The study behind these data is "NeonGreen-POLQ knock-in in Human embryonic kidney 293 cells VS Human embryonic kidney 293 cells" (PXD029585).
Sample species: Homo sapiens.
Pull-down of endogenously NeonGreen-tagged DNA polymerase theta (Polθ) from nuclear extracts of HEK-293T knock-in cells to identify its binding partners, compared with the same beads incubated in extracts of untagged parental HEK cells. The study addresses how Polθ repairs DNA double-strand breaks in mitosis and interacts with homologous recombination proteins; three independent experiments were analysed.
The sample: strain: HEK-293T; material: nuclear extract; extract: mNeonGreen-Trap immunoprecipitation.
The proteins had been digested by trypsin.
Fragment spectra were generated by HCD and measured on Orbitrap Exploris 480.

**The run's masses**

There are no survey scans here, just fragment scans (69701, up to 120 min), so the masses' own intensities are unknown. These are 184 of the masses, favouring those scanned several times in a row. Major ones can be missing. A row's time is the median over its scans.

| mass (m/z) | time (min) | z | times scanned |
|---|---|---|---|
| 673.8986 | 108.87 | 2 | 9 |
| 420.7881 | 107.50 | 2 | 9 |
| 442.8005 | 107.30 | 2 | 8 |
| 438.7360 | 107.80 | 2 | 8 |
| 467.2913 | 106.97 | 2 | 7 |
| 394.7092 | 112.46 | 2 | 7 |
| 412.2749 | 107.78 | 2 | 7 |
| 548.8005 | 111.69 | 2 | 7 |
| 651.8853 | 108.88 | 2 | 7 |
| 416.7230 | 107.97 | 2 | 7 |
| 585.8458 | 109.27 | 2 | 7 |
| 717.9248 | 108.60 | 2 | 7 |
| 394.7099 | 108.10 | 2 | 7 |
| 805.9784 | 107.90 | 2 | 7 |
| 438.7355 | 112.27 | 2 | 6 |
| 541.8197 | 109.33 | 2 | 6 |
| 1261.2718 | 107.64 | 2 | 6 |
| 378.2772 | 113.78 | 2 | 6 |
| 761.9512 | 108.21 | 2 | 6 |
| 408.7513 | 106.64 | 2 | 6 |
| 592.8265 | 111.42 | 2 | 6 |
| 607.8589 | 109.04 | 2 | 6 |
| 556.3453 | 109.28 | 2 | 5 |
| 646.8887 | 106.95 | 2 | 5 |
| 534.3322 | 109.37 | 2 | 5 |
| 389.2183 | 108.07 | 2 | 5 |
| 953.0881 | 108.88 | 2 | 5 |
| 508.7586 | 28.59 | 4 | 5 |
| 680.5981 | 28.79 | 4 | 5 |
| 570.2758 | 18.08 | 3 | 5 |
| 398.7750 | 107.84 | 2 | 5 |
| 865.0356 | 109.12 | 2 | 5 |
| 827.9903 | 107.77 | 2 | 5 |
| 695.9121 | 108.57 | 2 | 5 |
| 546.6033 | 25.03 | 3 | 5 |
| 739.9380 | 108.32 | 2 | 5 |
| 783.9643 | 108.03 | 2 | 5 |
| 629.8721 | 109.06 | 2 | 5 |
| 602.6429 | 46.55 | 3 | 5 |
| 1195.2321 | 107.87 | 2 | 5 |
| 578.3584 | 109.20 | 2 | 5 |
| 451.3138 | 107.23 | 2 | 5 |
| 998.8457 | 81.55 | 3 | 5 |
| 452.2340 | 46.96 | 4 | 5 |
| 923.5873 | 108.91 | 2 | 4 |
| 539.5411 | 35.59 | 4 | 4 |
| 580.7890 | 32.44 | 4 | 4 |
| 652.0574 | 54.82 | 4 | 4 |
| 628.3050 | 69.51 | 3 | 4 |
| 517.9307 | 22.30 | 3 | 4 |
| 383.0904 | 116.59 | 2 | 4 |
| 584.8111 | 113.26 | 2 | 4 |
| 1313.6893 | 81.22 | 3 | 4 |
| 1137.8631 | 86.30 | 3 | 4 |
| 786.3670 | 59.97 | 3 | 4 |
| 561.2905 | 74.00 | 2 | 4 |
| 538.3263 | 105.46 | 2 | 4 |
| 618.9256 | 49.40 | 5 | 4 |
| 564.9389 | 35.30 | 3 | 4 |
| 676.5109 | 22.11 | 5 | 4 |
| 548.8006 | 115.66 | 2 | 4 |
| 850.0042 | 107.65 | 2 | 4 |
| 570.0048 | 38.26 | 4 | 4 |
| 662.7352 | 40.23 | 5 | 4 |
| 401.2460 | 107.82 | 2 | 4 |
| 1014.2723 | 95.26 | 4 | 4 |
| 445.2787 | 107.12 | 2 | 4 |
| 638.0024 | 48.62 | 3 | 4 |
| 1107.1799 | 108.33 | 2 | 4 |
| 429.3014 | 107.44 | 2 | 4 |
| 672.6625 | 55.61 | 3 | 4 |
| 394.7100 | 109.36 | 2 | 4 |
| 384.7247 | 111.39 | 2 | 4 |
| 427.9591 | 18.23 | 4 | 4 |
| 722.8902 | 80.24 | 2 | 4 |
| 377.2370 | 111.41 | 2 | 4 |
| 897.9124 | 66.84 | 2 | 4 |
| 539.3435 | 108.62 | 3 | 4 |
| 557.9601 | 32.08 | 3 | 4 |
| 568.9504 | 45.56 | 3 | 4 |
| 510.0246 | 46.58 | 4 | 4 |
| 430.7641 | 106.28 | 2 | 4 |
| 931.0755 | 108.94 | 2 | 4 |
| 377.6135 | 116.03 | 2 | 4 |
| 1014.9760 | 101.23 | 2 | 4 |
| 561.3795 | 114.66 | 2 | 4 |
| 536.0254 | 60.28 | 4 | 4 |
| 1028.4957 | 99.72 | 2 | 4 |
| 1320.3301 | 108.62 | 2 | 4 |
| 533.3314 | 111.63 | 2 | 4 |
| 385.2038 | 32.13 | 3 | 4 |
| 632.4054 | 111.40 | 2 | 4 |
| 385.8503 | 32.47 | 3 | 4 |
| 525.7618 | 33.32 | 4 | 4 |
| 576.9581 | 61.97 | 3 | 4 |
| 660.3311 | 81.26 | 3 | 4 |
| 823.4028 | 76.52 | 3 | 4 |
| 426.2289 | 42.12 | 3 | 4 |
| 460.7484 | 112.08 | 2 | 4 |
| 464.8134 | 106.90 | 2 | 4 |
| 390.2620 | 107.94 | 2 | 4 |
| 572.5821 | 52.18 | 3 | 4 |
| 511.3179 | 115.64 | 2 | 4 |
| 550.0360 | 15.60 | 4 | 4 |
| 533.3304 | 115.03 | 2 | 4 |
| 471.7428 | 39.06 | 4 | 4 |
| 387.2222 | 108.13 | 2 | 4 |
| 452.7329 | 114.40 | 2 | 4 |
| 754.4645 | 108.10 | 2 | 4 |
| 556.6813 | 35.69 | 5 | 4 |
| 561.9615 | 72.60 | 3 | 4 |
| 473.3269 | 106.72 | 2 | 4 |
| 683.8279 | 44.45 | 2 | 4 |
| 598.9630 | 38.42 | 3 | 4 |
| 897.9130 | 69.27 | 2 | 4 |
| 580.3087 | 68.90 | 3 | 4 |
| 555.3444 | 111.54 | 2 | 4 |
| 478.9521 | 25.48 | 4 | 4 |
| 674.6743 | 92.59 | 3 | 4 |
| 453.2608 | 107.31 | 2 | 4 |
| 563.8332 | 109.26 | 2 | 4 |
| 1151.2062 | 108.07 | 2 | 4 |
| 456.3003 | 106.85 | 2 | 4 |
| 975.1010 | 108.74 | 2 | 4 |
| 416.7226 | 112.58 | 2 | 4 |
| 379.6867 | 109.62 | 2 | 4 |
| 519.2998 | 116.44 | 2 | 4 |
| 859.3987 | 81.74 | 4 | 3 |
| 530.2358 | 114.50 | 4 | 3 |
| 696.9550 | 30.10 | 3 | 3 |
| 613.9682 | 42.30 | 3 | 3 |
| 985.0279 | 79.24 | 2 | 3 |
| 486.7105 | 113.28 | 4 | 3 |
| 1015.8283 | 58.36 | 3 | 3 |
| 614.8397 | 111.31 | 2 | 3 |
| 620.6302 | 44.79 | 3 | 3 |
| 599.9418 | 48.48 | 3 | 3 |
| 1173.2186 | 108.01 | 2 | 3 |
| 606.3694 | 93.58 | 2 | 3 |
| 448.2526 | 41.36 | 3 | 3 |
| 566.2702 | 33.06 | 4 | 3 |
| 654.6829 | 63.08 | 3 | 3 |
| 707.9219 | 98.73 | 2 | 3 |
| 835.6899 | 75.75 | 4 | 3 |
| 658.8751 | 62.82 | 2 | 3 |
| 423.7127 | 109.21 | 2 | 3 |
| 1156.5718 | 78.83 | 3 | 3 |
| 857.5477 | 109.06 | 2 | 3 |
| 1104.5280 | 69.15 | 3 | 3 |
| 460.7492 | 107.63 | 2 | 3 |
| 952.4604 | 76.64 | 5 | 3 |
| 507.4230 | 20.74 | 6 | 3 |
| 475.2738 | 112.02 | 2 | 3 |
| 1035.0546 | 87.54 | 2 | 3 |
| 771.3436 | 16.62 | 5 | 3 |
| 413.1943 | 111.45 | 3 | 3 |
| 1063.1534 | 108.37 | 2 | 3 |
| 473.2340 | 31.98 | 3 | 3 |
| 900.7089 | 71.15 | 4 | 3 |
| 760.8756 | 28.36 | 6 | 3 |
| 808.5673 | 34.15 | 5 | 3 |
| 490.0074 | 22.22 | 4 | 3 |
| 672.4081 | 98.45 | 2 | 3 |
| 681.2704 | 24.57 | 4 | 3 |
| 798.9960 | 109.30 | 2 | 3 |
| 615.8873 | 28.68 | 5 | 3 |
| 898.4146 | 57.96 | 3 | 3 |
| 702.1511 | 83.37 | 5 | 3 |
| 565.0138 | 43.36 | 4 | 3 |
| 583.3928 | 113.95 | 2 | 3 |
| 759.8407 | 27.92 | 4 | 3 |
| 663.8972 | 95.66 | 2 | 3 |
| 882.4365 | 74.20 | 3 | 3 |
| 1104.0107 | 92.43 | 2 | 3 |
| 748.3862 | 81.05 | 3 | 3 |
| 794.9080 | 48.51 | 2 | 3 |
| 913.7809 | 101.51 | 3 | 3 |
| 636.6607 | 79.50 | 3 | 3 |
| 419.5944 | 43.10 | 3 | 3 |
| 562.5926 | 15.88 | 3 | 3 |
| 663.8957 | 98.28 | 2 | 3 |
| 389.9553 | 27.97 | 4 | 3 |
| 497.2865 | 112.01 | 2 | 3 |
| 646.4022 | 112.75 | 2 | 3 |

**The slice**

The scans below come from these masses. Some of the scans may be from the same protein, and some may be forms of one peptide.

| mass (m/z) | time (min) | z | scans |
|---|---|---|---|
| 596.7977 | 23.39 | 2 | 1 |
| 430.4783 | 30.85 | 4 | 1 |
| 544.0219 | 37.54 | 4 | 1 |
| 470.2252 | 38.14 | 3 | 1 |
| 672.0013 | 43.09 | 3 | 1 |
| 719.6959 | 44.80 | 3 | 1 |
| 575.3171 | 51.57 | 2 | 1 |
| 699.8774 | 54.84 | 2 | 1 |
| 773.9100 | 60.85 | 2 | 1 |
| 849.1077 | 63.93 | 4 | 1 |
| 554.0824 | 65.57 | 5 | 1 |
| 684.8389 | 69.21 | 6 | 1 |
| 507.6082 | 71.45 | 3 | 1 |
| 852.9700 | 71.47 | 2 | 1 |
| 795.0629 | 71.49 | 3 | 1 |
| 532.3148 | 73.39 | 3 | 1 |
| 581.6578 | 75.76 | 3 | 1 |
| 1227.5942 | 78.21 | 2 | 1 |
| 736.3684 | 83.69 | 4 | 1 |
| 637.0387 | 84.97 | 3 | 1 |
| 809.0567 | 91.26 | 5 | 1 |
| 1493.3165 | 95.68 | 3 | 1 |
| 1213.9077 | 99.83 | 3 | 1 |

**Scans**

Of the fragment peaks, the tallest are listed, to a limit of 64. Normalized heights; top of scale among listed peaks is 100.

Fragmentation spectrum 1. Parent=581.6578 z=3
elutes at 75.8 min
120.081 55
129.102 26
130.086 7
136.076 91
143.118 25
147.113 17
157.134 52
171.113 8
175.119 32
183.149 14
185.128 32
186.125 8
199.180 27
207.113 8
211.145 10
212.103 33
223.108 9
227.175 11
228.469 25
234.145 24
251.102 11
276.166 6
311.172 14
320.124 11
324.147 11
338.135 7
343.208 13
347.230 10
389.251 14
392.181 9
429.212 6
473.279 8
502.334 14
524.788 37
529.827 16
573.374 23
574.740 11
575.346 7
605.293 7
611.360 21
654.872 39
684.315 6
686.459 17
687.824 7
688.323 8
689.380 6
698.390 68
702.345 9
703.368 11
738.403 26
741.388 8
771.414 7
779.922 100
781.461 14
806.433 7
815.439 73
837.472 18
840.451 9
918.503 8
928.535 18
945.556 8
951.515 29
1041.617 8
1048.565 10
Ions assigned: {"175.119": "y1+ +R", "343.208": "y3+ +PA", "945.556": "y8+", "473.279": "y8++", "529.827": "y9++ +I", "611.360": "y10++ +Y", "654.872": "y11++ +S", "698.390": "y12++ +S", "779.922": "y13++ +Y", "815.439": "y14++ +A", "185.128": "b2+ +IA", "781.461": "y7-NH3+", "928.535": "y8-NH3+", "1041.617": "y9-NH3+", "689.380": "y12-H2O++", "771.414": "y13-NH3++", "806.433": "y14-H2O++", "157.134": "a2+", "223.108": "int YS-CO", "251.102": "int YS", "320.124": "int YSS-H2O", "338.135": "int YSS", "120.081": "Imm-F", "136.076": "Imm-Y"}
Top candidate: IAYSSYIFSLVRPAR [very strong]
From: Reduced folate transporter (SLC19A1, P41440)

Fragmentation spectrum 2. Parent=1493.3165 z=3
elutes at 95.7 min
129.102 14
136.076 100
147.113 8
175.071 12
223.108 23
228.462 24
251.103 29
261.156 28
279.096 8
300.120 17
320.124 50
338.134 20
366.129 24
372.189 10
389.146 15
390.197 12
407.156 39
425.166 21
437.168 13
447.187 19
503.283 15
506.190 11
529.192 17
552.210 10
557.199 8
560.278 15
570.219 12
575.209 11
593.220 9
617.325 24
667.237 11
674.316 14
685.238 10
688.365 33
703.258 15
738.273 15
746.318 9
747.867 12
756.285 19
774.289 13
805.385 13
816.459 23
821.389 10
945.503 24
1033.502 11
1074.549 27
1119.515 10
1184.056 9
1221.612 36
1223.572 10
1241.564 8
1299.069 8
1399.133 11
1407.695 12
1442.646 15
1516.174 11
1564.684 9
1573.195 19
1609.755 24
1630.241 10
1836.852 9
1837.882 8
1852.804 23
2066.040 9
Ions assigned: {"147.113": "y1+ +K", "261.156": "y2+ +N", "390.197": "y3+ +E", "503.283": "y4+ +L", "617.325": "y5+ +N", "688.365": "y6+ +A", "816.459": "y7+ +K", "945.503": "y8+ +E", "1074.549": "y9+ +E", "1221.612": "y10+ +F", "1407.695": "y11+ +W", "747.867": "y12++ +S", "1609.755": "y13+ +D", "805.385": "y13++", "1836.852": "y15+ +NI", "1033.502": "y17++ +TQ", "1119.515": "y19++ +GD", "1184.056": "y20++ +E", "1241.564": "y21++ +D", "1299.069": "y22++ +D", "1399.133": "y24++ +SL", "1442.646": "y25++ +S", "1516.174": "y26++ +F", "1573.195": "y27++ +N", "1852.804": "y32++", "175.071": "b2+ +SS", "338.134": "b3+ +Y", "425.166": "b4+ +S", "703.258": "b6+ +YD", "774.289": "b7+ +A", "129.102": "y1-H2O+", "372.189": "y3-H2O+", "1564.684": "y27-NH3++", "320.124": "b3-H2O+", "407.156": "b4-H2O+", "570.219": "b5-H2O+", "685.238": "b6-H2O+", "756.285": "b7-H2O+", "223.108": "int SY-CO", "251.103": "int SY", "279.096": "int YD", "300.120": "int PSD", "366.129": "int SYD", "389.146": "int DSW", "437.168": "int SYDA", "447.187": "int YDAP", "529.192": "int YSYD", "674.316": "int PSDFIN", "136.076": "Imm-Y"}
Top candidate: SSYSYDAPSDFINFSSLDDEGDTQNIDSWFEEKANLENK [very strong]
From: Targeting protein for Xklp2 (TPX2, Q9ULW0)

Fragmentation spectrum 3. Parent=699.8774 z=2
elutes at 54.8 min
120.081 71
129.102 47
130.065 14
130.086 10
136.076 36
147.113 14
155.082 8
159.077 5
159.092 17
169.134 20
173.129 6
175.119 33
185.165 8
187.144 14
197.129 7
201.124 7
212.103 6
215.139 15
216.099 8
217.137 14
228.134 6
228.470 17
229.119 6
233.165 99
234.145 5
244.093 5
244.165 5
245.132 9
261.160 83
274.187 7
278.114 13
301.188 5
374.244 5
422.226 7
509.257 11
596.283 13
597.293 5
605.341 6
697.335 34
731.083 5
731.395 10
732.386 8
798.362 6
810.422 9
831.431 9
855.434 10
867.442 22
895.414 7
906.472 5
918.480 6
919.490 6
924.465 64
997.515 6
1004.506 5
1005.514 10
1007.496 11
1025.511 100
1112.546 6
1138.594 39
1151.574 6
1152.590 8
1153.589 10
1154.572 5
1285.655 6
Ions assigned: {"147.113": "y1+ +K", "234.145": "y2+ +S", "422.226": "y4+ +ST", "509.257": "y5+ +S", "596.283": "y6+ +S", "697.335": "y7+ +T", "810.422": "y8+ +I", "867.442": "y9+ +G", "924.465": "y10+ +G", "1025.511": "y11+ +T", "1138.594": "y12+ +I", "1285.655": "y13+ +F", "261.160": "b2+ +LF", "374.244": "b3+ +I", "129.102": "y1-H2O+", "130.086": "y1-NH3+", "1007.496": "y11-H2O+", "233.165": "a2+", "159.077": "int TG", "187.144": "int IT-CO", "197.129": "int IT-H2O", "215.139": "int IT", "216.099": "int TGG", "228.134": "int GGI", "120.081": "Imm-F"}
Top candidate: LFITGGITSSSTSK [very strong]
From: Kelch-like protein 15 (KLHL15, Q96M94)

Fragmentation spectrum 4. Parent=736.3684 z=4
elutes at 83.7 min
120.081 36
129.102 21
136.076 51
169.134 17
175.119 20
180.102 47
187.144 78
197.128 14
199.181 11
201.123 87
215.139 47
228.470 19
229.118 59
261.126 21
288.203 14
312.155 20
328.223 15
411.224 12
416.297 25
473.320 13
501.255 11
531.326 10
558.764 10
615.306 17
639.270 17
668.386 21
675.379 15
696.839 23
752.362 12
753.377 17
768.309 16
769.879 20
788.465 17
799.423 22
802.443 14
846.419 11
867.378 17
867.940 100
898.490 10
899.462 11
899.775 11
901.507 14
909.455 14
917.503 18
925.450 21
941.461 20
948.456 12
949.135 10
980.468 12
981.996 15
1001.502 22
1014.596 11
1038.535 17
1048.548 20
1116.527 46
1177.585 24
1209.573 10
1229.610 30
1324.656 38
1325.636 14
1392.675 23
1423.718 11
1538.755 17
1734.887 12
Ions assigned: {"416.297": "y3+ +LRK", "531.326": "y4+ +D", "668.386": "y5+ +H", "799.423": "y6+ +M", "898.490": "y7+ +V", "1001.502": "y8+ +C", "501.255": "y8++", "1116.527": "y9+ +D", "558.764": "y9++", "1229.610": "y10+ +L", "615.306": "y10++", "1392.675": "y11+ +Y", "696.839": "y11++", "753.377": "y12++ +L", "846.419": "y14++ +GE", "925.450": "y16++ +GT", "981.996": "y17++ +L", "1038.535": "y18++ +I", "948.456": "y25+++", "229.118": "b2+ +VE", "768.309": "b7+", "867.378": "b8+ +V", "980.468": "b9+ +I", "129.102": "y1-H2O+", "201.123": "a2+", "136.076": "Imm-Y"}
Top candidate: VEESGEHVILGTGELYLDCVMHDLRK [very strong]
From: 116 kDa U5 small nuclear ribonucleoprotein component (EFTUD2, Q15029)

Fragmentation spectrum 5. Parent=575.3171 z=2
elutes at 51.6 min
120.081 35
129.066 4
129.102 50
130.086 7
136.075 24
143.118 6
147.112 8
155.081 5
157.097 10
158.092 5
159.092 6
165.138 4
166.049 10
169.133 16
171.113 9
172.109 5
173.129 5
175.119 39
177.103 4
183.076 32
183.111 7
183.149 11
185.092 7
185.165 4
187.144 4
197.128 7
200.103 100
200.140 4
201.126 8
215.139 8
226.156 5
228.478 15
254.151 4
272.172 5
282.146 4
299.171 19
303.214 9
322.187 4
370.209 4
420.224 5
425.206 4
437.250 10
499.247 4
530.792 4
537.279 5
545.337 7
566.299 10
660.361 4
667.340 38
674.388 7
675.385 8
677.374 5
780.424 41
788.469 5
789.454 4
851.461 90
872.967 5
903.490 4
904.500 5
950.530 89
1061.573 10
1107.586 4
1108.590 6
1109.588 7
Ions assigned: {"175.119": "y1+ +R", "437.250": "y3+ +YV", "667.340": "y5+ +TE", "780.424": "y6+ +L", "851.461": "y7+ +A", "950.530": "y8+ +V", "200.103": "b2+ +AQ", "299.171": "b3+ +V", "370.209": "b4+ +A", "158.092": "y1-NH3+", "420.224": "y3-NH3+", "530.792": "y9-H2O++", "183.076": "b2-NH3+", "282.146": "b3-NH3+", "172.109": "a2+", "143.118": "int VA-CO", "171.113": "int VA", "187.144": "int LT-CO", "197.128": "int LT-H2O", "215.139": "int LT", "136.075": "Imm-Y"}
Top candidate: AQVALTEYVR [very strong]
From: Nuclear receptor subfamily 2 group F member 6 (NR2F6, P10588)

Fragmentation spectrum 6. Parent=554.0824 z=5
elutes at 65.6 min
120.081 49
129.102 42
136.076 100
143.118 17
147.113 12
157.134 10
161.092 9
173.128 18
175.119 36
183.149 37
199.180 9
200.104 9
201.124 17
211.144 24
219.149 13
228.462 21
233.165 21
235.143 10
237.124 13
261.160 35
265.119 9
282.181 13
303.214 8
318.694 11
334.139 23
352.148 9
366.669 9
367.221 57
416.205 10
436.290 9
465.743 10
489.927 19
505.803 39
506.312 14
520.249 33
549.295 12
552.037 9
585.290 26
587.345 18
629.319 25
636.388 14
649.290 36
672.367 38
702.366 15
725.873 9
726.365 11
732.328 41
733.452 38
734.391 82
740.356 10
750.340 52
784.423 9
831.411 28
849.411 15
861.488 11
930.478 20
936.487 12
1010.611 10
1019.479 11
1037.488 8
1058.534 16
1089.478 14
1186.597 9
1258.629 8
Ions assigned: {"175.119": "y1+ +R", "303.214": "y2+ +K", "587.345": "y4+ +FH", "702.366": "y5+ +D", "831.411": "y6+ +E", "416.205": "y6++", "930.478": "y7+ +V", "465.743": "y7++", "1058.534": "y8+ +Q", "1186.597": "y9+ +Q", "629.319": "y10++ +A", "734.391": "y12++ +PL", "489.927": "y12+++", "520.249": "b4+", "649.290": "b5+ +E", "750.340": "b6+ +T", "849.411": "b7+ +V", "1037.488": "b9+ +ST", "585.290": "y9-NH3++", "725.873": "y12-NH3++", "732.328": "b6-H2O+", "366.669": "b6-H2O++", "1019.479": "b9-H2O+", "173.128": "int TV-CO", "183.149": "int PL-CO", "200.104": "int AQ", "201.124": "int TV", "211.144": "int PL", "237.124": "int TY-CO", "265.119": "int TY", "282.181": "int PLA", "334.139": "int STY-H2O", "352.148": "int STY", "120.081": "Imm-F", "136.076": "Imm-Y"}
Top candidate: RTFDETVSTYVPLAQQVEDFHKR [very strong]
From: Targeting protein for Xklp2 (TPX2, Q9ULW0)

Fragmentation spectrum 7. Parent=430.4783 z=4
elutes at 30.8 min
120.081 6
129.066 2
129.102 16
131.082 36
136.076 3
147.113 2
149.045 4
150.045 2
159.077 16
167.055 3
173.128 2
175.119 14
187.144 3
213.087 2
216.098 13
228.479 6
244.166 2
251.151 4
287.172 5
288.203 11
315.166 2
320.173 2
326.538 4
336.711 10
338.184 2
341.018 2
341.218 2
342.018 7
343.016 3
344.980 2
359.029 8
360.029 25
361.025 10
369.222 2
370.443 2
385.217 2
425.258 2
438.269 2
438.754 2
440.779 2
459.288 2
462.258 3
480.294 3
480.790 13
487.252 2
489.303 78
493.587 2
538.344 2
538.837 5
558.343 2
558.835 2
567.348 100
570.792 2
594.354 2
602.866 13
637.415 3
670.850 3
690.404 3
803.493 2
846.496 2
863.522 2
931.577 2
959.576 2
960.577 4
Ions assigned: {"175.119": "y1+ +R", "288.203": "y2+ +I", "336.711": "y5++ +IRD", "570.792": "y9++", "670.850": "y11++ +TV", "129.066": "b2+ +GA", "385.217": "y3-H2O+"}
Top candidate: GALHTVSHEDIRDIR [strong]
From: Liprin-alpha-1 (PPFIA1, Q13136)
Likely also present: SAGVPSRVIHIR [z=3] - b2+ 159.077, b3+ 216.098, b4+ 315.166, y4+ 538.344, y5+ 637.415

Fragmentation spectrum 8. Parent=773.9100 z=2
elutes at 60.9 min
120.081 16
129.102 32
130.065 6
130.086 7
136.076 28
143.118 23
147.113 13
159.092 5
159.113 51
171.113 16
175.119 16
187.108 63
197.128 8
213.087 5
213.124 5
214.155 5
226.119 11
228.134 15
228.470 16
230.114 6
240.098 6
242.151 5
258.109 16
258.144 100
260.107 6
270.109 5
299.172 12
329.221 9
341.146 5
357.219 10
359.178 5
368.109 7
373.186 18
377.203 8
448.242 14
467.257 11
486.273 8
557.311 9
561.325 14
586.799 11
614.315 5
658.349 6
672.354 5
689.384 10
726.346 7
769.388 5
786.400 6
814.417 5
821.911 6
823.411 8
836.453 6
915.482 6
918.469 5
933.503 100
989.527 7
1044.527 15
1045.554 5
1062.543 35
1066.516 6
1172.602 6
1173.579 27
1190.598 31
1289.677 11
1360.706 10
Ions assigned: {"147.113": "y1+ +K", "377.203": "y3+ +TE", "448.242": "y4+ +A", "561.325": "y5+ +L", "689.384": "y6+ +Q", "836.453": "y7+ +F", "933.503": "y8+ +P", "467.257": "y8++", "1062.543": "y9+ +E", "1190.598": "y10+ +Q", "1289.677": "y11+ +V", "258.144": "b3+ +GSL", "357.219": "b4+ +V", "614.315": "b6+ +QE", "129.102": "y1-H2O+", "130.086": "y1-NH3+", "672.354": "y6-NH3+", "1044.527": "y9-H2O+", "1172.602": "y10-H2O+", "1173.579": "y10-NH3+", "586.799": "y10-H2O++", "329.221": "a4+", "214.155": "int QL-CO", "228.134": "int VQ", "230.114": "int QE-CO", "240.098": "int QE-H2O", "242.151": "int QL", "258.109": "int QE", "373.186": "int PFQ", "486.273": "int PFQL", "557.311": "int PFQLA", "120.081": "Imm-F"}
Top candidate: GSLVQEPFQLATEK [very strong]
From: Targeting protein for Xklp2 (TPX2, Q9ULW0)

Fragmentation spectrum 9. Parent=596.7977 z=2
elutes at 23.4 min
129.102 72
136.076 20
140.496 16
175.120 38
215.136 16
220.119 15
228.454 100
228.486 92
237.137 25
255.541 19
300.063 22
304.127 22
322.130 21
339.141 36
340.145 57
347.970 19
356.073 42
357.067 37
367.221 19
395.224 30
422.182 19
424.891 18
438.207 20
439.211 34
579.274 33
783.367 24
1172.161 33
Ions assigned: none made
Top candidate: unassigned

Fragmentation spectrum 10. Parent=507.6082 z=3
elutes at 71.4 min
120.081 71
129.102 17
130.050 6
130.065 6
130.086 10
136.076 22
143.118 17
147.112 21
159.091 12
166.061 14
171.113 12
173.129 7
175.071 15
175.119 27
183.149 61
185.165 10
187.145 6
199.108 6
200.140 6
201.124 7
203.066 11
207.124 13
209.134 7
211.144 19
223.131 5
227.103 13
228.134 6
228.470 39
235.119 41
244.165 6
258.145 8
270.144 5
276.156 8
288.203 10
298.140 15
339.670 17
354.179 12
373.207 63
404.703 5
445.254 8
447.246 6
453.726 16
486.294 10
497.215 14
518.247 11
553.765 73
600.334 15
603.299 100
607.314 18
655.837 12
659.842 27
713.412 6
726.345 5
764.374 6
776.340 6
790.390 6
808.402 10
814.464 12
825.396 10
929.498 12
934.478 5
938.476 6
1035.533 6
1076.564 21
Ions assigned: {"147.112": "y1+ +K", "276.156": "y2+ +E", "373.207": "y3+ +P", "486.294": "y4+ +L", "600.334": "y5+ +N", "713.412": "y6+ +I", "814.464": "y7+ +T", "929.498": "y8+ +D", "1076.564": "y9+ +F", "607.314": "y10++ +H", "655.837": "y11++ +P", "211.144": "b2+ +PL", "445.254": "b4+ +PH", "223.131": "b4++", "354.179": "b6++ +FD", "808.402": "b7+ +T", "404.703": "b7++", "1035.533": "b9+ +IN", "129.102": "y1-H2O+", "130.086": "y1-NH3+", "258.145": "y2-H2O+", "790.390": "b7-H2O+", "183.149": "a2+", "497.215": "int PHFD", "120.081": "Imm-F"}
Top candidate: PLPHFDTINLPEK [very strong]
From: Targeting protein for Xklp2 (TPX2, Q9ULW0)

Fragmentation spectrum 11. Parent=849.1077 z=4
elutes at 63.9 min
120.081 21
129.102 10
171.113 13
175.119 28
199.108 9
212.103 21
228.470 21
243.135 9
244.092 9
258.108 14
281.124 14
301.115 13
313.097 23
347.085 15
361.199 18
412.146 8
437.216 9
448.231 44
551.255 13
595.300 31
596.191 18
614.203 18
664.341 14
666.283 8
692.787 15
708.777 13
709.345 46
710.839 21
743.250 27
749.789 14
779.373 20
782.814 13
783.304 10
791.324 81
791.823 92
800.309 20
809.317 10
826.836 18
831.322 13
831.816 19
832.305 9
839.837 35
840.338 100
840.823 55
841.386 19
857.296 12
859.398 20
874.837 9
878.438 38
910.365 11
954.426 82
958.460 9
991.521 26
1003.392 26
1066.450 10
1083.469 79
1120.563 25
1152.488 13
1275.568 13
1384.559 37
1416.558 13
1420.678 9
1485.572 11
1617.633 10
Ions assigned: {"1617.633": "y15+", "809.317": "y15++", "874.837": "y16++ +M", "910.365": "y17++ +A", "1003.392": "y19++ +GE", "243.135": "b2+ +IE", "859.398": "b8+", "958.460": "b9+ +V", "1275.568": "b12+ +DSD", "129.102": "y1-H2O+", "1416.558": "y13-NH3+", "708.777": "y13-NH3++", "800.309": "y15-H2O++", "841.386": "b8-H2O+"}
Top candidate: IEHTYTGGVDSDLGEAMS[Dehydrated]DCDPDGPLM[Oxidation]CHTTK [very weak] or IEHTYTGGVDSDLGEAMSD[Dehydrated]CDPDGPLM[Oxidation]CHTTK [very weak] or IEHTYTGGVDSDLGEAMSDCDPDGPLM[Oxidation]CHTT[Dehydrated]K [very weak] or IEHTYTGGVDSDLGEAMSDCDPDGPLM[Oxidation]CHT[Dehydrated]TK [very weak]
The peaks do not settle the modification site.
From: 116 kDa U5 small nuclear ribonucleoprotein component (EFTUD2, Q15029), if the peptide is right

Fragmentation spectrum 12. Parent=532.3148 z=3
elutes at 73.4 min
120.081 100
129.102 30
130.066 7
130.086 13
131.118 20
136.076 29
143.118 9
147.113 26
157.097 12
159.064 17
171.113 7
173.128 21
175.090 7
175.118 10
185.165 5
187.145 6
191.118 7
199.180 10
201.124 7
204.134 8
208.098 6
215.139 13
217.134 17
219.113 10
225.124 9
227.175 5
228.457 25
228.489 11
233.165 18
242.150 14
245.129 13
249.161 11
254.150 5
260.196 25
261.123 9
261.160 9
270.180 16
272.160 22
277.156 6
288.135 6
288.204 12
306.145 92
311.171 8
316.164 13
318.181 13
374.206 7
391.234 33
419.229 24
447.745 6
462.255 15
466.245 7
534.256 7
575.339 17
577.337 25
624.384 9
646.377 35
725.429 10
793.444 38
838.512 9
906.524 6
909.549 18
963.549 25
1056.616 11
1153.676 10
Ions assigned: {"147.113": "y1+ +K", "260.196": "y2+ +L", "624.384": "y5+ +HLN", "725.429": "y6+ +T", "838.512": "y7+ +L", "909.549": "y8+ +A", "1056.616": "y9+ +F", "1153.676": "y10+ +P", "577.337": "y10++", "242.150": "b2+ +LQ", "129.102": "y1-H2O+", "130.086": "y1-NH3+", "225.124": "b2-NH3+", "311.171": "b3-H2O+", "316.164": "int PFA", "120.081": "Imm-F"}
Top candidate: LQSLPFALTHLNLK [very strong]
From: Protein scribble homolog (SCRIB, Q14160)

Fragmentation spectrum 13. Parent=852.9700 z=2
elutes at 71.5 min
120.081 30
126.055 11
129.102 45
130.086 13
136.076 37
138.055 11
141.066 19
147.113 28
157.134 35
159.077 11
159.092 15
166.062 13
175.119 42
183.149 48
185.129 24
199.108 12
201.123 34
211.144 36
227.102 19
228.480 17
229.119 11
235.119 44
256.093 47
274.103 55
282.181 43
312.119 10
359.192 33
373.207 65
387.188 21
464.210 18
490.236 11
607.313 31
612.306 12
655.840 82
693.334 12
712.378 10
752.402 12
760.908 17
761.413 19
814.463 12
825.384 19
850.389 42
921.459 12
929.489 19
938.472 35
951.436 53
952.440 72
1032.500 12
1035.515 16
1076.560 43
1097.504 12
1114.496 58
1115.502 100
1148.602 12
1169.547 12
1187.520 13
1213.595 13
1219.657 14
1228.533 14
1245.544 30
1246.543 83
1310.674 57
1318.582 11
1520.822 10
Against scan 10, the neutral mass is about 184.12 Da heavier. The peaks in common include scan 10's y1+, y3+, y7+, y8+, y9+, y10++ and y11++. Shifted by that mass: that scan's b9+ to 1219.657 (b11+ here).
Ions assigned: {"147.113": "y1+ +K", "373.207": "y3+ +PE", "814.463": "y7+", "929.489": "y8+ +D", "1076.560": "y9+ +F", "607.313": "y10++ +H", "1310.674": "y11+ +P", "655.840": "y11++", "712.378": "y12++ +L", "1520.822": "y13+ +P", "760.908": "y13++", "185.129": "b2+ +AL", "282.181": "b3+ +P", "1219.657": "b11+", "129.102": "y1-H2O+", "130.086": "y1-NH3+", "752.402": "y13-NH3++", "157.134": "a2+", "120.081": "Imm-F", "761.413": "y13++ isotope"}
Top candidate: ALPLPHFDTINLPEK [very strong]
From: Targeting protein for Xklp2 (TPX2, Q9ULW0)

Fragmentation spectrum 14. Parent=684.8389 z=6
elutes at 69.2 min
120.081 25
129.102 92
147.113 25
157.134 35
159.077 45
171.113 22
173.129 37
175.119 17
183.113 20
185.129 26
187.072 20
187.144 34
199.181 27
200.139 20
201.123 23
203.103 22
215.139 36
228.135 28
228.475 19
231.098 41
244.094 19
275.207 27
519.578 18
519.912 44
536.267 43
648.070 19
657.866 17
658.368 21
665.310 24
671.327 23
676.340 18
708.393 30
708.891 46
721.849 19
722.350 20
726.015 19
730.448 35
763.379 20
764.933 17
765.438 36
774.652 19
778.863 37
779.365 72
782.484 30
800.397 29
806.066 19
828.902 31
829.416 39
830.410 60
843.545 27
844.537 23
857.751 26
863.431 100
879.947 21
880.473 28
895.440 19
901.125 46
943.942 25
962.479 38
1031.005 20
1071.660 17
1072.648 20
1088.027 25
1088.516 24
Ions assigned: none made
Top candidate: no peptide assigned

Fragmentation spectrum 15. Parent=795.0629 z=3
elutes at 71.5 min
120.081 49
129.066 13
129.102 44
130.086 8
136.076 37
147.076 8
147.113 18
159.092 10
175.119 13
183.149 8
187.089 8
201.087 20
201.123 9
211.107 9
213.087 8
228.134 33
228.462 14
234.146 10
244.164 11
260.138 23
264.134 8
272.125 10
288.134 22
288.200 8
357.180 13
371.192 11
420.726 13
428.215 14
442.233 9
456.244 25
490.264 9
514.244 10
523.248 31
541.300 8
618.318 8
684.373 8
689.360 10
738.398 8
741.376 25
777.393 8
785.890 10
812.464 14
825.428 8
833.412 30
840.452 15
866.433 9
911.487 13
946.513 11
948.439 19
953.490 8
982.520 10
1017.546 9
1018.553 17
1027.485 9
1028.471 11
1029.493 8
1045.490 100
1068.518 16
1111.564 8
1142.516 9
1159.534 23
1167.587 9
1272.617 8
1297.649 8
Ions assigned: {"147.113": "y1+ +K", "234.146": "y2+ +S", "490.264": "y4+ +QQ", "618.318": "y5+ +Q", "689.360": "y6+ +A", "833.412": "y8+ +GS", "948.439": "y9+ +D", "1045.490": "y10+ +P", "523.248": "y10++", "1159.534": "y11+ +N", "1272.617": "y12+ +L", "228.134": "b2+ +VQ", "357.180": "b3+ +E", "428.215": "b4+ +A", "541.300": "b5+ +I", "741.376": "b7+ +AE", "840.452": "b8+ +V", "911.487": "b9+ +A", "982.520": "b10+ +A", "1111.564": "b11+ +E", "129.102": "y1-H2O+", "130.086": "y1-NH3+", "1027.485": "y10-H2O+", "1028.471": "y10-NH3+", "514.244": "y10-H2O++", "1142.516": "y11-NH3+", "211.107": "b2-NH3+", "201.087": "int EA", "213.087": "int PD", "272.125": "int AAE", "371.192": "int AEVA", "442.233": "int QEAI"}
Top candidate: VQEAIAEVAAELNPDGSAQQQSK [very strong]
From: Glycerol-3-phosphate acyltransferase 1, mitochondrial (GPAM, Q9HCL2)

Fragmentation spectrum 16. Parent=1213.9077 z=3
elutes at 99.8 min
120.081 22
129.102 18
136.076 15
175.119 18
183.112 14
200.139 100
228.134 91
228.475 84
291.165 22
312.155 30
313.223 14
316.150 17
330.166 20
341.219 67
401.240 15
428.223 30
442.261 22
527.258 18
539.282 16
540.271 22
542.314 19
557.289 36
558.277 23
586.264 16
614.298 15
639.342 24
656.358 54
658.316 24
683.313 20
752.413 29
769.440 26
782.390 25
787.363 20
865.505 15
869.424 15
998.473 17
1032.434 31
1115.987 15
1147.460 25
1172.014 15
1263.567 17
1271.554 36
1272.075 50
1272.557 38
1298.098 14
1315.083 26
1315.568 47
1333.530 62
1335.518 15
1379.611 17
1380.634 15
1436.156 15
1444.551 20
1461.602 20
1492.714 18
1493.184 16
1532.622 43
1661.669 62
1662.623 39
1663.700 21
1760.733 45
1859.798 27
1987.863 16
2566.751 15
Ions assigned: {"291.165": "y3+ +GSK", "428.223": "y4+ +H", "658.316": "y6+ +TE", "787.363": "y7+ +E", "1032.434": "y9+ +NM", "1147.460": "y10+ +D", "1333.530": "y12+ +GE", "1461.602": "y13+ +Q", "1532.622": "y14+ +A", "1661.669": "y15+ +E", "1760.733": "y16+ +V", "1859.798": "y17+ +V", "1987.863": "y18+ +Q", "1115.987": "y20++ +GW", "1271.554": "y23++ +PVD", "1315.083": "y24++ +S", "1379.611": "y25++ +E", "1436.156": "y26++ +L", "228.134": "b2+ +NL", "341.219": "b3+ +L", "442.261": "b4+ +T", "557.289": "b5+ +D", "656.358": "b6+ +V", "769.440": "b7+ +L", "129.102": "y1-H2O+", "1444.551": "y13-NH3+", "539.282": "b5-H2O+", "540.271": "b5-NH3+", "639.342": "b6-NH3+", "752.413": "b7-NH3+", "865.505": "b8-NH3+", "200.139": "a2+", "313.223": "a3+", "312.155": "int PVD", "316.150": "int TDV", "330.166": "int LTD", "683.313": "int PVDGWQ"}
Top candidate: NLLTDVLLESPVDGWQVVEAQGEDNMETEHGSK [very strong]
From: Condensin-2 complex subunit G2 (NCAPG2, Q86XI2)

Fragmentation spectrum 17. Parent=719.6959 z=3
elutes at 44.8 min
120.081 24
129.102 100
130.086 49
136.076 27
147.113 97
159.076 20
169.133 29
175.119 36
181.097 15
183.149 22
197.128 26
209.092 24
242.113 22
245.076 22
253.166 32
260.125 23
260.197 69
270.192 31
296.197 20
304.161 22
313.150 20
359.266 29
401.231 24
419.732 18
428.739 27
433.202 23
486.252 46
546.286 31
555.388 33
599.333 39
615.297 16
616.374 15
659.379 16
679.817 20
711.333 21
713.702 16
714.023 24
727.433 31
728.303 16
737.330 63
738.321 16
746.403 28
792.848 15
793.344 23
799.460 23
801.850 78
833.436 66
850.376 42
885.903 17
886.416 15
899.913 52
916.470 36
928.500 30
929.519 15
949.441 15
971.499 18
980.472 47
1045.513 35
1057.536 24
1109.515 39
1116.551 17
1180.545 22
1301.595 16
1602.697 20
Ions assigned: {"147.113": "y1+ +K", "260.197": "y2+ +I", "359.266": "y3+ +V", "555.388": "y5+ +PV", "799.460": "y7+ +DE", "928.500": "y8+ +E", "1057.536": "y9+ +E", "1301.595": "y11+ +DE", "270.192": "b2+ +IR", "401.231": "b3+ +M", "599.333": "b5+ +PT", "727.433": "b6+ +K", "428.739": "b7++ +E", "971.499": "b8+ +D", "486.252": "b8++", "615.297": "b10++ +EE", "679.817": "b11++ +E", "737.330": "b12++ +D", "1602.697": "b13+ +E", "801.850": "b13++", "850.376": "b14++ +P", "899.913": "b15++ +V", "949.441": "b16++ +V", "129.102": "y1-H2O+", "130.086": "y1-NH3+", "253.166": "b2-NH3+", "419.732": "b7-H2O++", "792.848": "b13-H2O++", "793.344": "b13-NH3++", "713.702": "prec-H2O+++", "714.023": "prec-NH3+++", "169.133": "int PV-CO", "197.128": "int PV", "245.076": "int ED", "296.197": "int PVV"}
Top candidate: IRMPTKEDEEEDEPVVIK [very strong]
From: Targeting protein for Xklp2 (TPX2, Q9ULW0)
Likely also present: TGTAEM[Oxidation]SSILEER [z=2] - b2+ 159.076, y1+ 175.119, b3+ 260.125, y2+ 304.161, y3+ 433.202, y4+ 546.286, y6+ 746.403, y7+ 833.436, y8+ 980.472, y9+ 1109.515, y10+ 1180.545

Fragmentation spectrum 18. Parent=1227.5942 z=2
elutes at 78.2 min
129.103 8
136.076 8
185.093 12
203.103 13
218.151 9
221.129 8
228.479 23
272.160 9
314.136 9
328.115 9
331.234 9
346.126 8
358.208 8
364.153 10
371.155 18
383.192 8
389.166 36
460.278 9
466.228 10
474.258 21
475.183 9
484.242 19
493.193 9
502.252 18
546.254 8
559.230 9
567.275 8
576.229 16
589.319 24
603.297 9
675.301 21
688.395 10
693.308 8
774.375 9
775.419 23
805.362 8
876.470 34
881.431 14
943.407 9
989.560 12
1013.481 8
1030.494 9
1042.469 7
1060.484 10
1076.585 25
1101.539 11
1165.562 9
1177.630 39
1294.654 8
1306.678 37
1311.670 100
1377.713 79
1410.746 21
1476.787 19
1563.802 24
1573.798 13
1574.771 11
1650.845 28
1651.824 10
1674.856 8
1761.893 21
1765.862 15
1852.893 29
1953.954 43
Ions assigned: {"675.301": "y5+", "774.375": "y6+ +V", "1030.494": "y8+ +QQ", "1101.539": "y9+ +A", "1311.670": "y11+ +PL", "1410.746": "y12+ +V", "1573.798": "y13+ +Y", "1674.856": "y14+ +T", "1761.893": "y15+ +S", "881.431": "y15++", "364.153": "b3+ +TFD", "493.193": "b4+ +E", "693.308": "b6+ +TV", "129.103": "y1-H2O+", "1013.481": "y8-NH3+", "1294.654": "y11-NH3+", "475.183": "b4-H2O+", "576.229": "b5-H2O+", "221.129": "a2+", "328.115": "int DET-H2O", "346.126": "int DET", "136.076": "Imm-Y"}
Top candidate: TFDETVSTYVPLAQQVEDFHK [very strong]
From: Targeting protein for Xklp2 (TPX2, Q9ULW0)

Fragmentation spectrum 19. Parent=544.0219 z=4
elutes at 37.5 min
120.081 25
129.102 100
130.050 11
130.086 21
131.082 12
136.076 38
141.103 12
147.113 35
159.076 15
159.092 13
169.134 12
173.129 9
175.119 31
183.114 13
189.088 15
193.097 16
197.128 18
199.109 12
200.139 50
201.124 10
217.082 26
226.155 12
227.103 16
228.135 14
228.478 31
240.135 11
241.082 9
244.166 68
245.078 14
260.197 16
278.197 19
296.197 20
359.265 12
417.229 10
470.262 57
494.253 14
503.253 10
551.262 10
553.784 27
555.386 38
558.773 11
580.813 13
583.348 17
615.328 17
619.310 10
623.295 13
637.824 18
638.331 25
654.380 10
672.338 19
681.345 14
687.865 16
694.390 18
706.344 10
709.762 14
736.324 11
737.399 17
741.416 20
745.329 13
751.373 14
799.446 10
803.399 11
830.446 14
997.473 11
Against scan 17, the neutral mass is about 15.99 Da heavier. Recurring here: scan 17's y1+, y2+, y3+ and y5+. Moved by the same mass, divided by the ion's charge: scan 17's b3+ to 417.229, b5+ to 615.328, b8++ to 494.253, b10++ to 623.295, b12++ to 745.329.
Ions assigned: {"147.113": "y1+ +K", "260.197": "y2+ +I", "359.265": "y3+ +V", "555.386": "y5+ +PV", "278.197": "y5++", "417.229": "b3+ +IRM[Oxidation]", "615.328": "b5+ +PT", "494.253": "b8++ +KED", "558.773": "b9++ +E", "623.295": "b10++ +E", "745.329": "b12++ +ED", "129.102": "y1-H2O+", "130.086": "y1-NH3+", "736.324": "b12-H2O++"}
Top candidate: IRM[Oxidation]PTKEDEEEDEPVVIK [very strong]
From: Targeting protein for Xklp2 (TPX2, Q9ULW0)
Likely also present: KNEALPSAHGTPASASALPEPK [z=4] - y2+ 244.166, y4+ 470.262, y5+ 583.348, y6+ 654.380, y7+ 741.416

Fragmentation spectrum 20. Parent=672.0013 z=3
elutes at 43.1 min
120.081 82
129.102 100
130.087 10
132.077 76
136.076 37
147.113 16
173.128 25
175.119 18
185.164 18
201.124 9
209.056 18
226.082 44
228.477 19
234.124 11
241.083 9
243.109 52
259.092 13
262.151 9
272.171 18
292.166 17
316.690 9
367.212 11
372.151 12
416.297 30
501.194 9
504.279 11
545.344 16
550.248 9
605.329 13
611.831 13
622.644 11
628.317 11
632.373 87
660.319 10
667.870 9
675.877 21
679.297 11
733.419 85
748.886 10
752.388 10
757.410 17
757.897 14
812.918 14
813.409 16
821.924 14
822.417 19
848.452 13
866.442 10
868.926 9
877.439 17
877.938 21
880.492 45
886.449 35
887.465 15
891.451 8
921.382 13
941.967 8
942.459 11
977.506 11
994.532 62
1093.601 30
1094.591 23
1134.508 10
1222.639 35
Ions assigned: {"147.113": "y1+ +K", "416.297": "y3+ +LR", "545.344": "y4+ +E", "632.373": "y5+ +S", "316.690": "y5++", "733.419": "y6+ +T", "367.212": "y6++", "880.492": "y7+ +F", "994.532": "y8+ +N", "1093.601": "y9+ +V", "1222.639": "y10+ +E", "611.831": "y10++", "675.877": "y11++ +K", "757.410": "y12++ +Y", "821.924": "y13++ +E", "886.449": "y14++ +E", "243.109": "b2+ +NQ", "372.151": "b3+ +E", "501.194": "b4+ +E", "921.382": "b7+ +YKE", "1134.508": "b9+ +VN", "129.102": "y1-H2O+", "130.087": "y1-NH3+", "977.506": "y8-NH3+", "748.886": "y12-NH3++", "812.918": "y13-H2O++", "813.409": "y13-NH3++", "877.439": "y14-H2O++", "877.938": "y14-NH3++", "941.967": "y15-NH3++", "226.082": "b2-NH3+", "241.083": "int EE-H2O", "259.092": "int EE", "292.166": "int YK", "550.248": "int EEYK", "120.081": "Imm-F", "136.076": "Imm-Y"}
Top candidate: NQEEYKEVNFTSELRK [very strong]
From: Targeting protein for Xklp2 (TPX2, Q9ULW0)

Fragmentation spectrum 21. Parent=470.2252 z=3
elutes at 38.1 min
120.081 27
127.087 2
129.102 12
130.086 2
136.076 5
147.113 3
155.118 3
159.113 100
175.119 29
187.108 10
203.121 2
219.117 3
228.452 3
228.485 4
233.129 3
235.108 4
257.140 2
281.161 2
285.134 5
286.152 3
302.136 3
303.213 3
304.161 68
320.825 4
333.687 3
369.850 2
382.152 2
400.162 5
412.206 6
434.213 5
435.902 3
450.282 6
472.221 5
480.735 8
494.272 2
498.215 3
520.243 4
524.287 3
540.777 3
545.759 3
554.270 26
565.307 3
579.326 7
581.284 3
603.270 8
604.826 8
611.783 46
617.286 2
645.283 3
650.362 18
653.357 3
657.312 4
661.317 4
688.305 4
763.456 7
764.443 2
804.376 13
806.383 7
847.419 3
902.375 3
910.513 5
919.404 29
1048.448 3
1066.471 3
Ions assigned: {"175.119": "y1+ +R", "304.161": "y2+ +E", "412.206": "y6++", "480.735": "y7++ +H", "554.270": "y8++ +F", "369.850": "y8+++", "611.783": "y9++ +D", "661.317": "y10++ +V", "187.108": "b2+ +SV", "302.136": "b3+ +D", "286.152": "y2-H2O+", "806.383": "y6-NH3+", "472.221": "y7-NH3++", "545.759": "y8-NH3++", "603.270": "y9-NH3++", "159.113": "a2+", "257.140": "int FH-CO", "285.134": "int FH", "400.162": "int DFH", "120.081": "Imm-F"}
Top candidate: SVDFHFRTDER [very strong]
From: Targeting protein for Xklp2 (TPX2, Q9ULW0)
Likely also present: M[Oxidation]VNHFIAEFKR [z=3] - y2+ 303.213, y3+ 450.282, b4+ 498.215, y4+ 579.326, b5+ 645.283, y5+ 650.362, y7+ 910.513

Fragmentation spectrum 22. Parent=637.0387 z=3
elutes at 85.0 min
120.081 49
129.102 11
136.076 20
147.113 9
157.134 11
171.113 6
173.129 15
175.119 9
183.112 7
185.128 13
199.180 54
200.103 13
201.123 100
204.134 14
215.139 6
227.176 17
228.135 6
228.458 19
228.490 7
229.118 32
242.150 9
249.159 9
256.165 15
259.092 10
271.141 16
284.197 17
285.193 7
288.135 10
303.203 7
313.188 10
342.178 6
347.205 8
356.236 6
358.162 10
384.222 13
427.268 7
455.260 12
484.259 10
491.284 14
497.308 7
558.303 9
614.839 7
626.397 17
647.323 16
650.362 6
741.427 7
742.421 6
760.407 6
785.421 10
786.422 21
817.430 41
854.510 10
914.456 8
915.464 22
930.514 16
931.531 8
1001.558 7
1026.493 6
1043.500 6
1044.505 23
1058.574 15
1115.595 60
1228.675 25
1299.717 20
Ions assigned: {"175.119": "y1+ +R", "347.205": "y3+ +TA", "484.259": "y4+ +H", "647.323": "y5+ +Y", "760.407": "y6+ +L", "817.430": "y7+ +G", "930.514": "y8+ +L", "1001.558": "y9+ +A", "1058.574": "y10+ +G", "1115.595": "y11+ +G", "558.303": "y11++", "1228.675": "y12+ +L", "614.839": "y12++", "1299.717": "y13+ +A", "650.362": "y13++", "742.421": "y15++ +AL", "227.176": "b2+ +LL", "284.197": "b3+ +G", "497.308": "b6+ +AAA", "199.180": "a2+", "200.103": "int GAA", "228.135": "int LGG", "242.150": "int LGA", "256.165": "int AAL", "271.141": "int GAAA", "313.188": "int LGAA", "136.076": "Imm-Y"}
Top candidate: LLGAAALALGGALGLYHTAR [very strong]
From: Prostaglandin E synthase 2 (PTGES2, Q9H7Z7)
Likely also present: DLEEFFSTVGK [z=2] - y1+ 147.113, y2+ 204.134, b2+ 229.118, y3+ 303.203, b3+ 358.162, y5+ 491.284, y7+ 785.421, y8+ 914.456, y9+ 1043.500

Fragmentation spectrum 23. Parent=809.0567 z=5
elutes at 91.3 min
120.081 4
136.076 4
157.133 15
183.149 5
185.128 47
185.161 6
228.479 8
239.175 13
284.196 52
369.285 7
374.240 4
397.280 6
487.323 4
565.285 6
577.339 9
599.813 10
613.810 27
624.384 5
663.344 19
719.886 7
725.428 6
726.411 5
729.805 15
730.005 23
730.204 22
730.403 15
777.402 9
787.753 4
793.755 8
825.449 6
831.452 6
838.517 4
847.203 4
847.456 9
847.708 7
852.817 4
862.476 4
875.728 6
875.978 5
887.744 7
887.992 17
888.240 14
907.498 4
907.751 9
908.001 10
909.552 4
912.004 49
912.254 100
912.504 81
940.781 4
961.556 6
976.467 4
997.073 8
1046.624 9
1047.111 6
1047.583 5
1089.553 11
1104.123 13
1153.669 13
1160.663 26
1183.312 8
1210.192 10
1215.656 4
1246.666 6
Against scan 12, this peptide measures about 2446.32 Da heavier. Shared peaks include that scan's y5+, y6+, y7+, y8+, y10+ and y10++.
Ions assigned: {"374.240": "y3+ +NLK", "487.323": "y4+ +L", "624.384": "y5+ +H", "725.428": "y6+ +T", "838.517": "y7+ +L", "909.552": "y8+ +A", "1153.669": "y10+ +PF", "577.339": "y10++", "961.556": "y17++", "997.073": "y18++ +A", "1104.123": "y20++ +DV", "1160.663": "y21++ +L", "1210.192": "y22++ +V", "852.817": "y23+++ +H", "1183.312": "y32+++", "1215.656": "y33+++ +P", "185.128": "b2+ +LA", "284.196": "b3+ +V", "397.280": "b4+ +L", "726.411": "b21+++", "157.133": "a2+", "369.285": "a4+", "120.081": "Imm-F"}
Top candidate: LAVLPPELAHTTELHVLDVAGNRLQSLPFALTHLNLK [very strong]
From: Protein scribble homolog (SCRIB, Q14160)

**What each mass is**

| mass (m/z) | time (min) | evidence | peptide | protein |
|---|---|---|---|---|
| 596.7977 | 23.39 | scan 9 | unknown | - |
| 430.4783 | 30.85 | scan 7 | GALHTVSHEDIRDIR | PPFIA1 |
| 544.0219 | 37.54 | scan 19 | IRM[Oxidation]PTKEDEEEDEPVVIK | TPX2 |
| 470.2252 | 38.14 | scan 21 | SVDFHFRTDER | TPX2 |
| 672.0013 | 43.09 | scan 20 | NQEEYKEVNFTSELRK | TPX2 |
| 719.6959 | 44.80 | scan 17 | IRMPTKEDEEEDEPVVIK | TPX2 |
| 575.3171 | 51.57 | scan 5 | AQVALTEYVR | NR2F6 |
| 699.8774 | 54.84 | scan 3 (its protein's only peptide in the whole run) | LFITGGITSSSTSK | KLHL15 (rests on one peptide) |
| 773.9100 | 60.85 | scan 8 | GSLVQEPFQLATEK | TPX2 |
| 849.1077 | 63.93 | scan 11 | IEHTYTGGVDSDLGEAMS[Dehydrated]DCDPDGPLM[Oxidation]CHTTK (only a guess) | EFTUD2, if the peptide is right |
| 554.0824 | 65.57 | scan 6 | RTFDETVSTYVPLAQQVEDFHKR | TPX2 |
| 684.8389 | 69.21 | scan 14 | unknown | - |
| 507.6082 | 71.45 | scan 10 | PLPHFDTINLPEK | TPX2 |
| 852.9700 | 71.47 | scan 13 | ALPLPHFDTINLPEK | TPX2 |
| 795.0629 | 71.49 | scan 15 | VQEAIAEVAAELNPDGSAQQQSK | GPAM |
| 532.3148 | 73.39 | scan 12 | LQSLPFALTHLNLK | SCRIB |
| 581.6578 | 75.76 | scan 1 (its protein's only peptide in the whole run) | IAYSSYIFSLVRPAR | SLC19A1 (rests on one peptide) |
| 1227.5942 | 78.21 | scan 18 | TFDETVSTYVPLAQQVEDFHK | TPX2 |
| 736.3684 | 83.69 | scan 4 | VEESGEHVILGTGELYLDCVMHDLRK | EFTUD2 |
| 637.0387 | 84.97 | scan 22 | LLGAAALALGGALGLYHTAR | PTGES2 |
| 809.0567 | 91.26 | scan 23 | LAVLPPELAHTTELHVLDVAGNRLQSLPFALTHLNLK | SCRIB |
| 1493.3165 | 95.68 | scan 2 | SSYSYDAPSDFINFSSLDDEGDTQNIDSWFEEKANLENK | TPX2 |
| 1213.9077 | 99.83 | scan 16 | NLLTDVLLESPVDGWQVVEAQGEDNMETEHGSK | NCAPG2 |

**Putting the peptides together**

- Scans 2, 6, 8, 10, 13, 17, 18, 19, 20 and 21: 9 peptides of Targeting protein for Xklp2 (TPX2, Q9ULW0). These scans cover residues 6-44, 257-267, 274-289, 315-337, 495-512, 568-582 and 653-666 of its 747 residues.
- Scans 12 and 23: 2 peptides of Protein scribble homolog (SCRIB, Q14160). These scans cover residues 347-383 of its 1655 residues.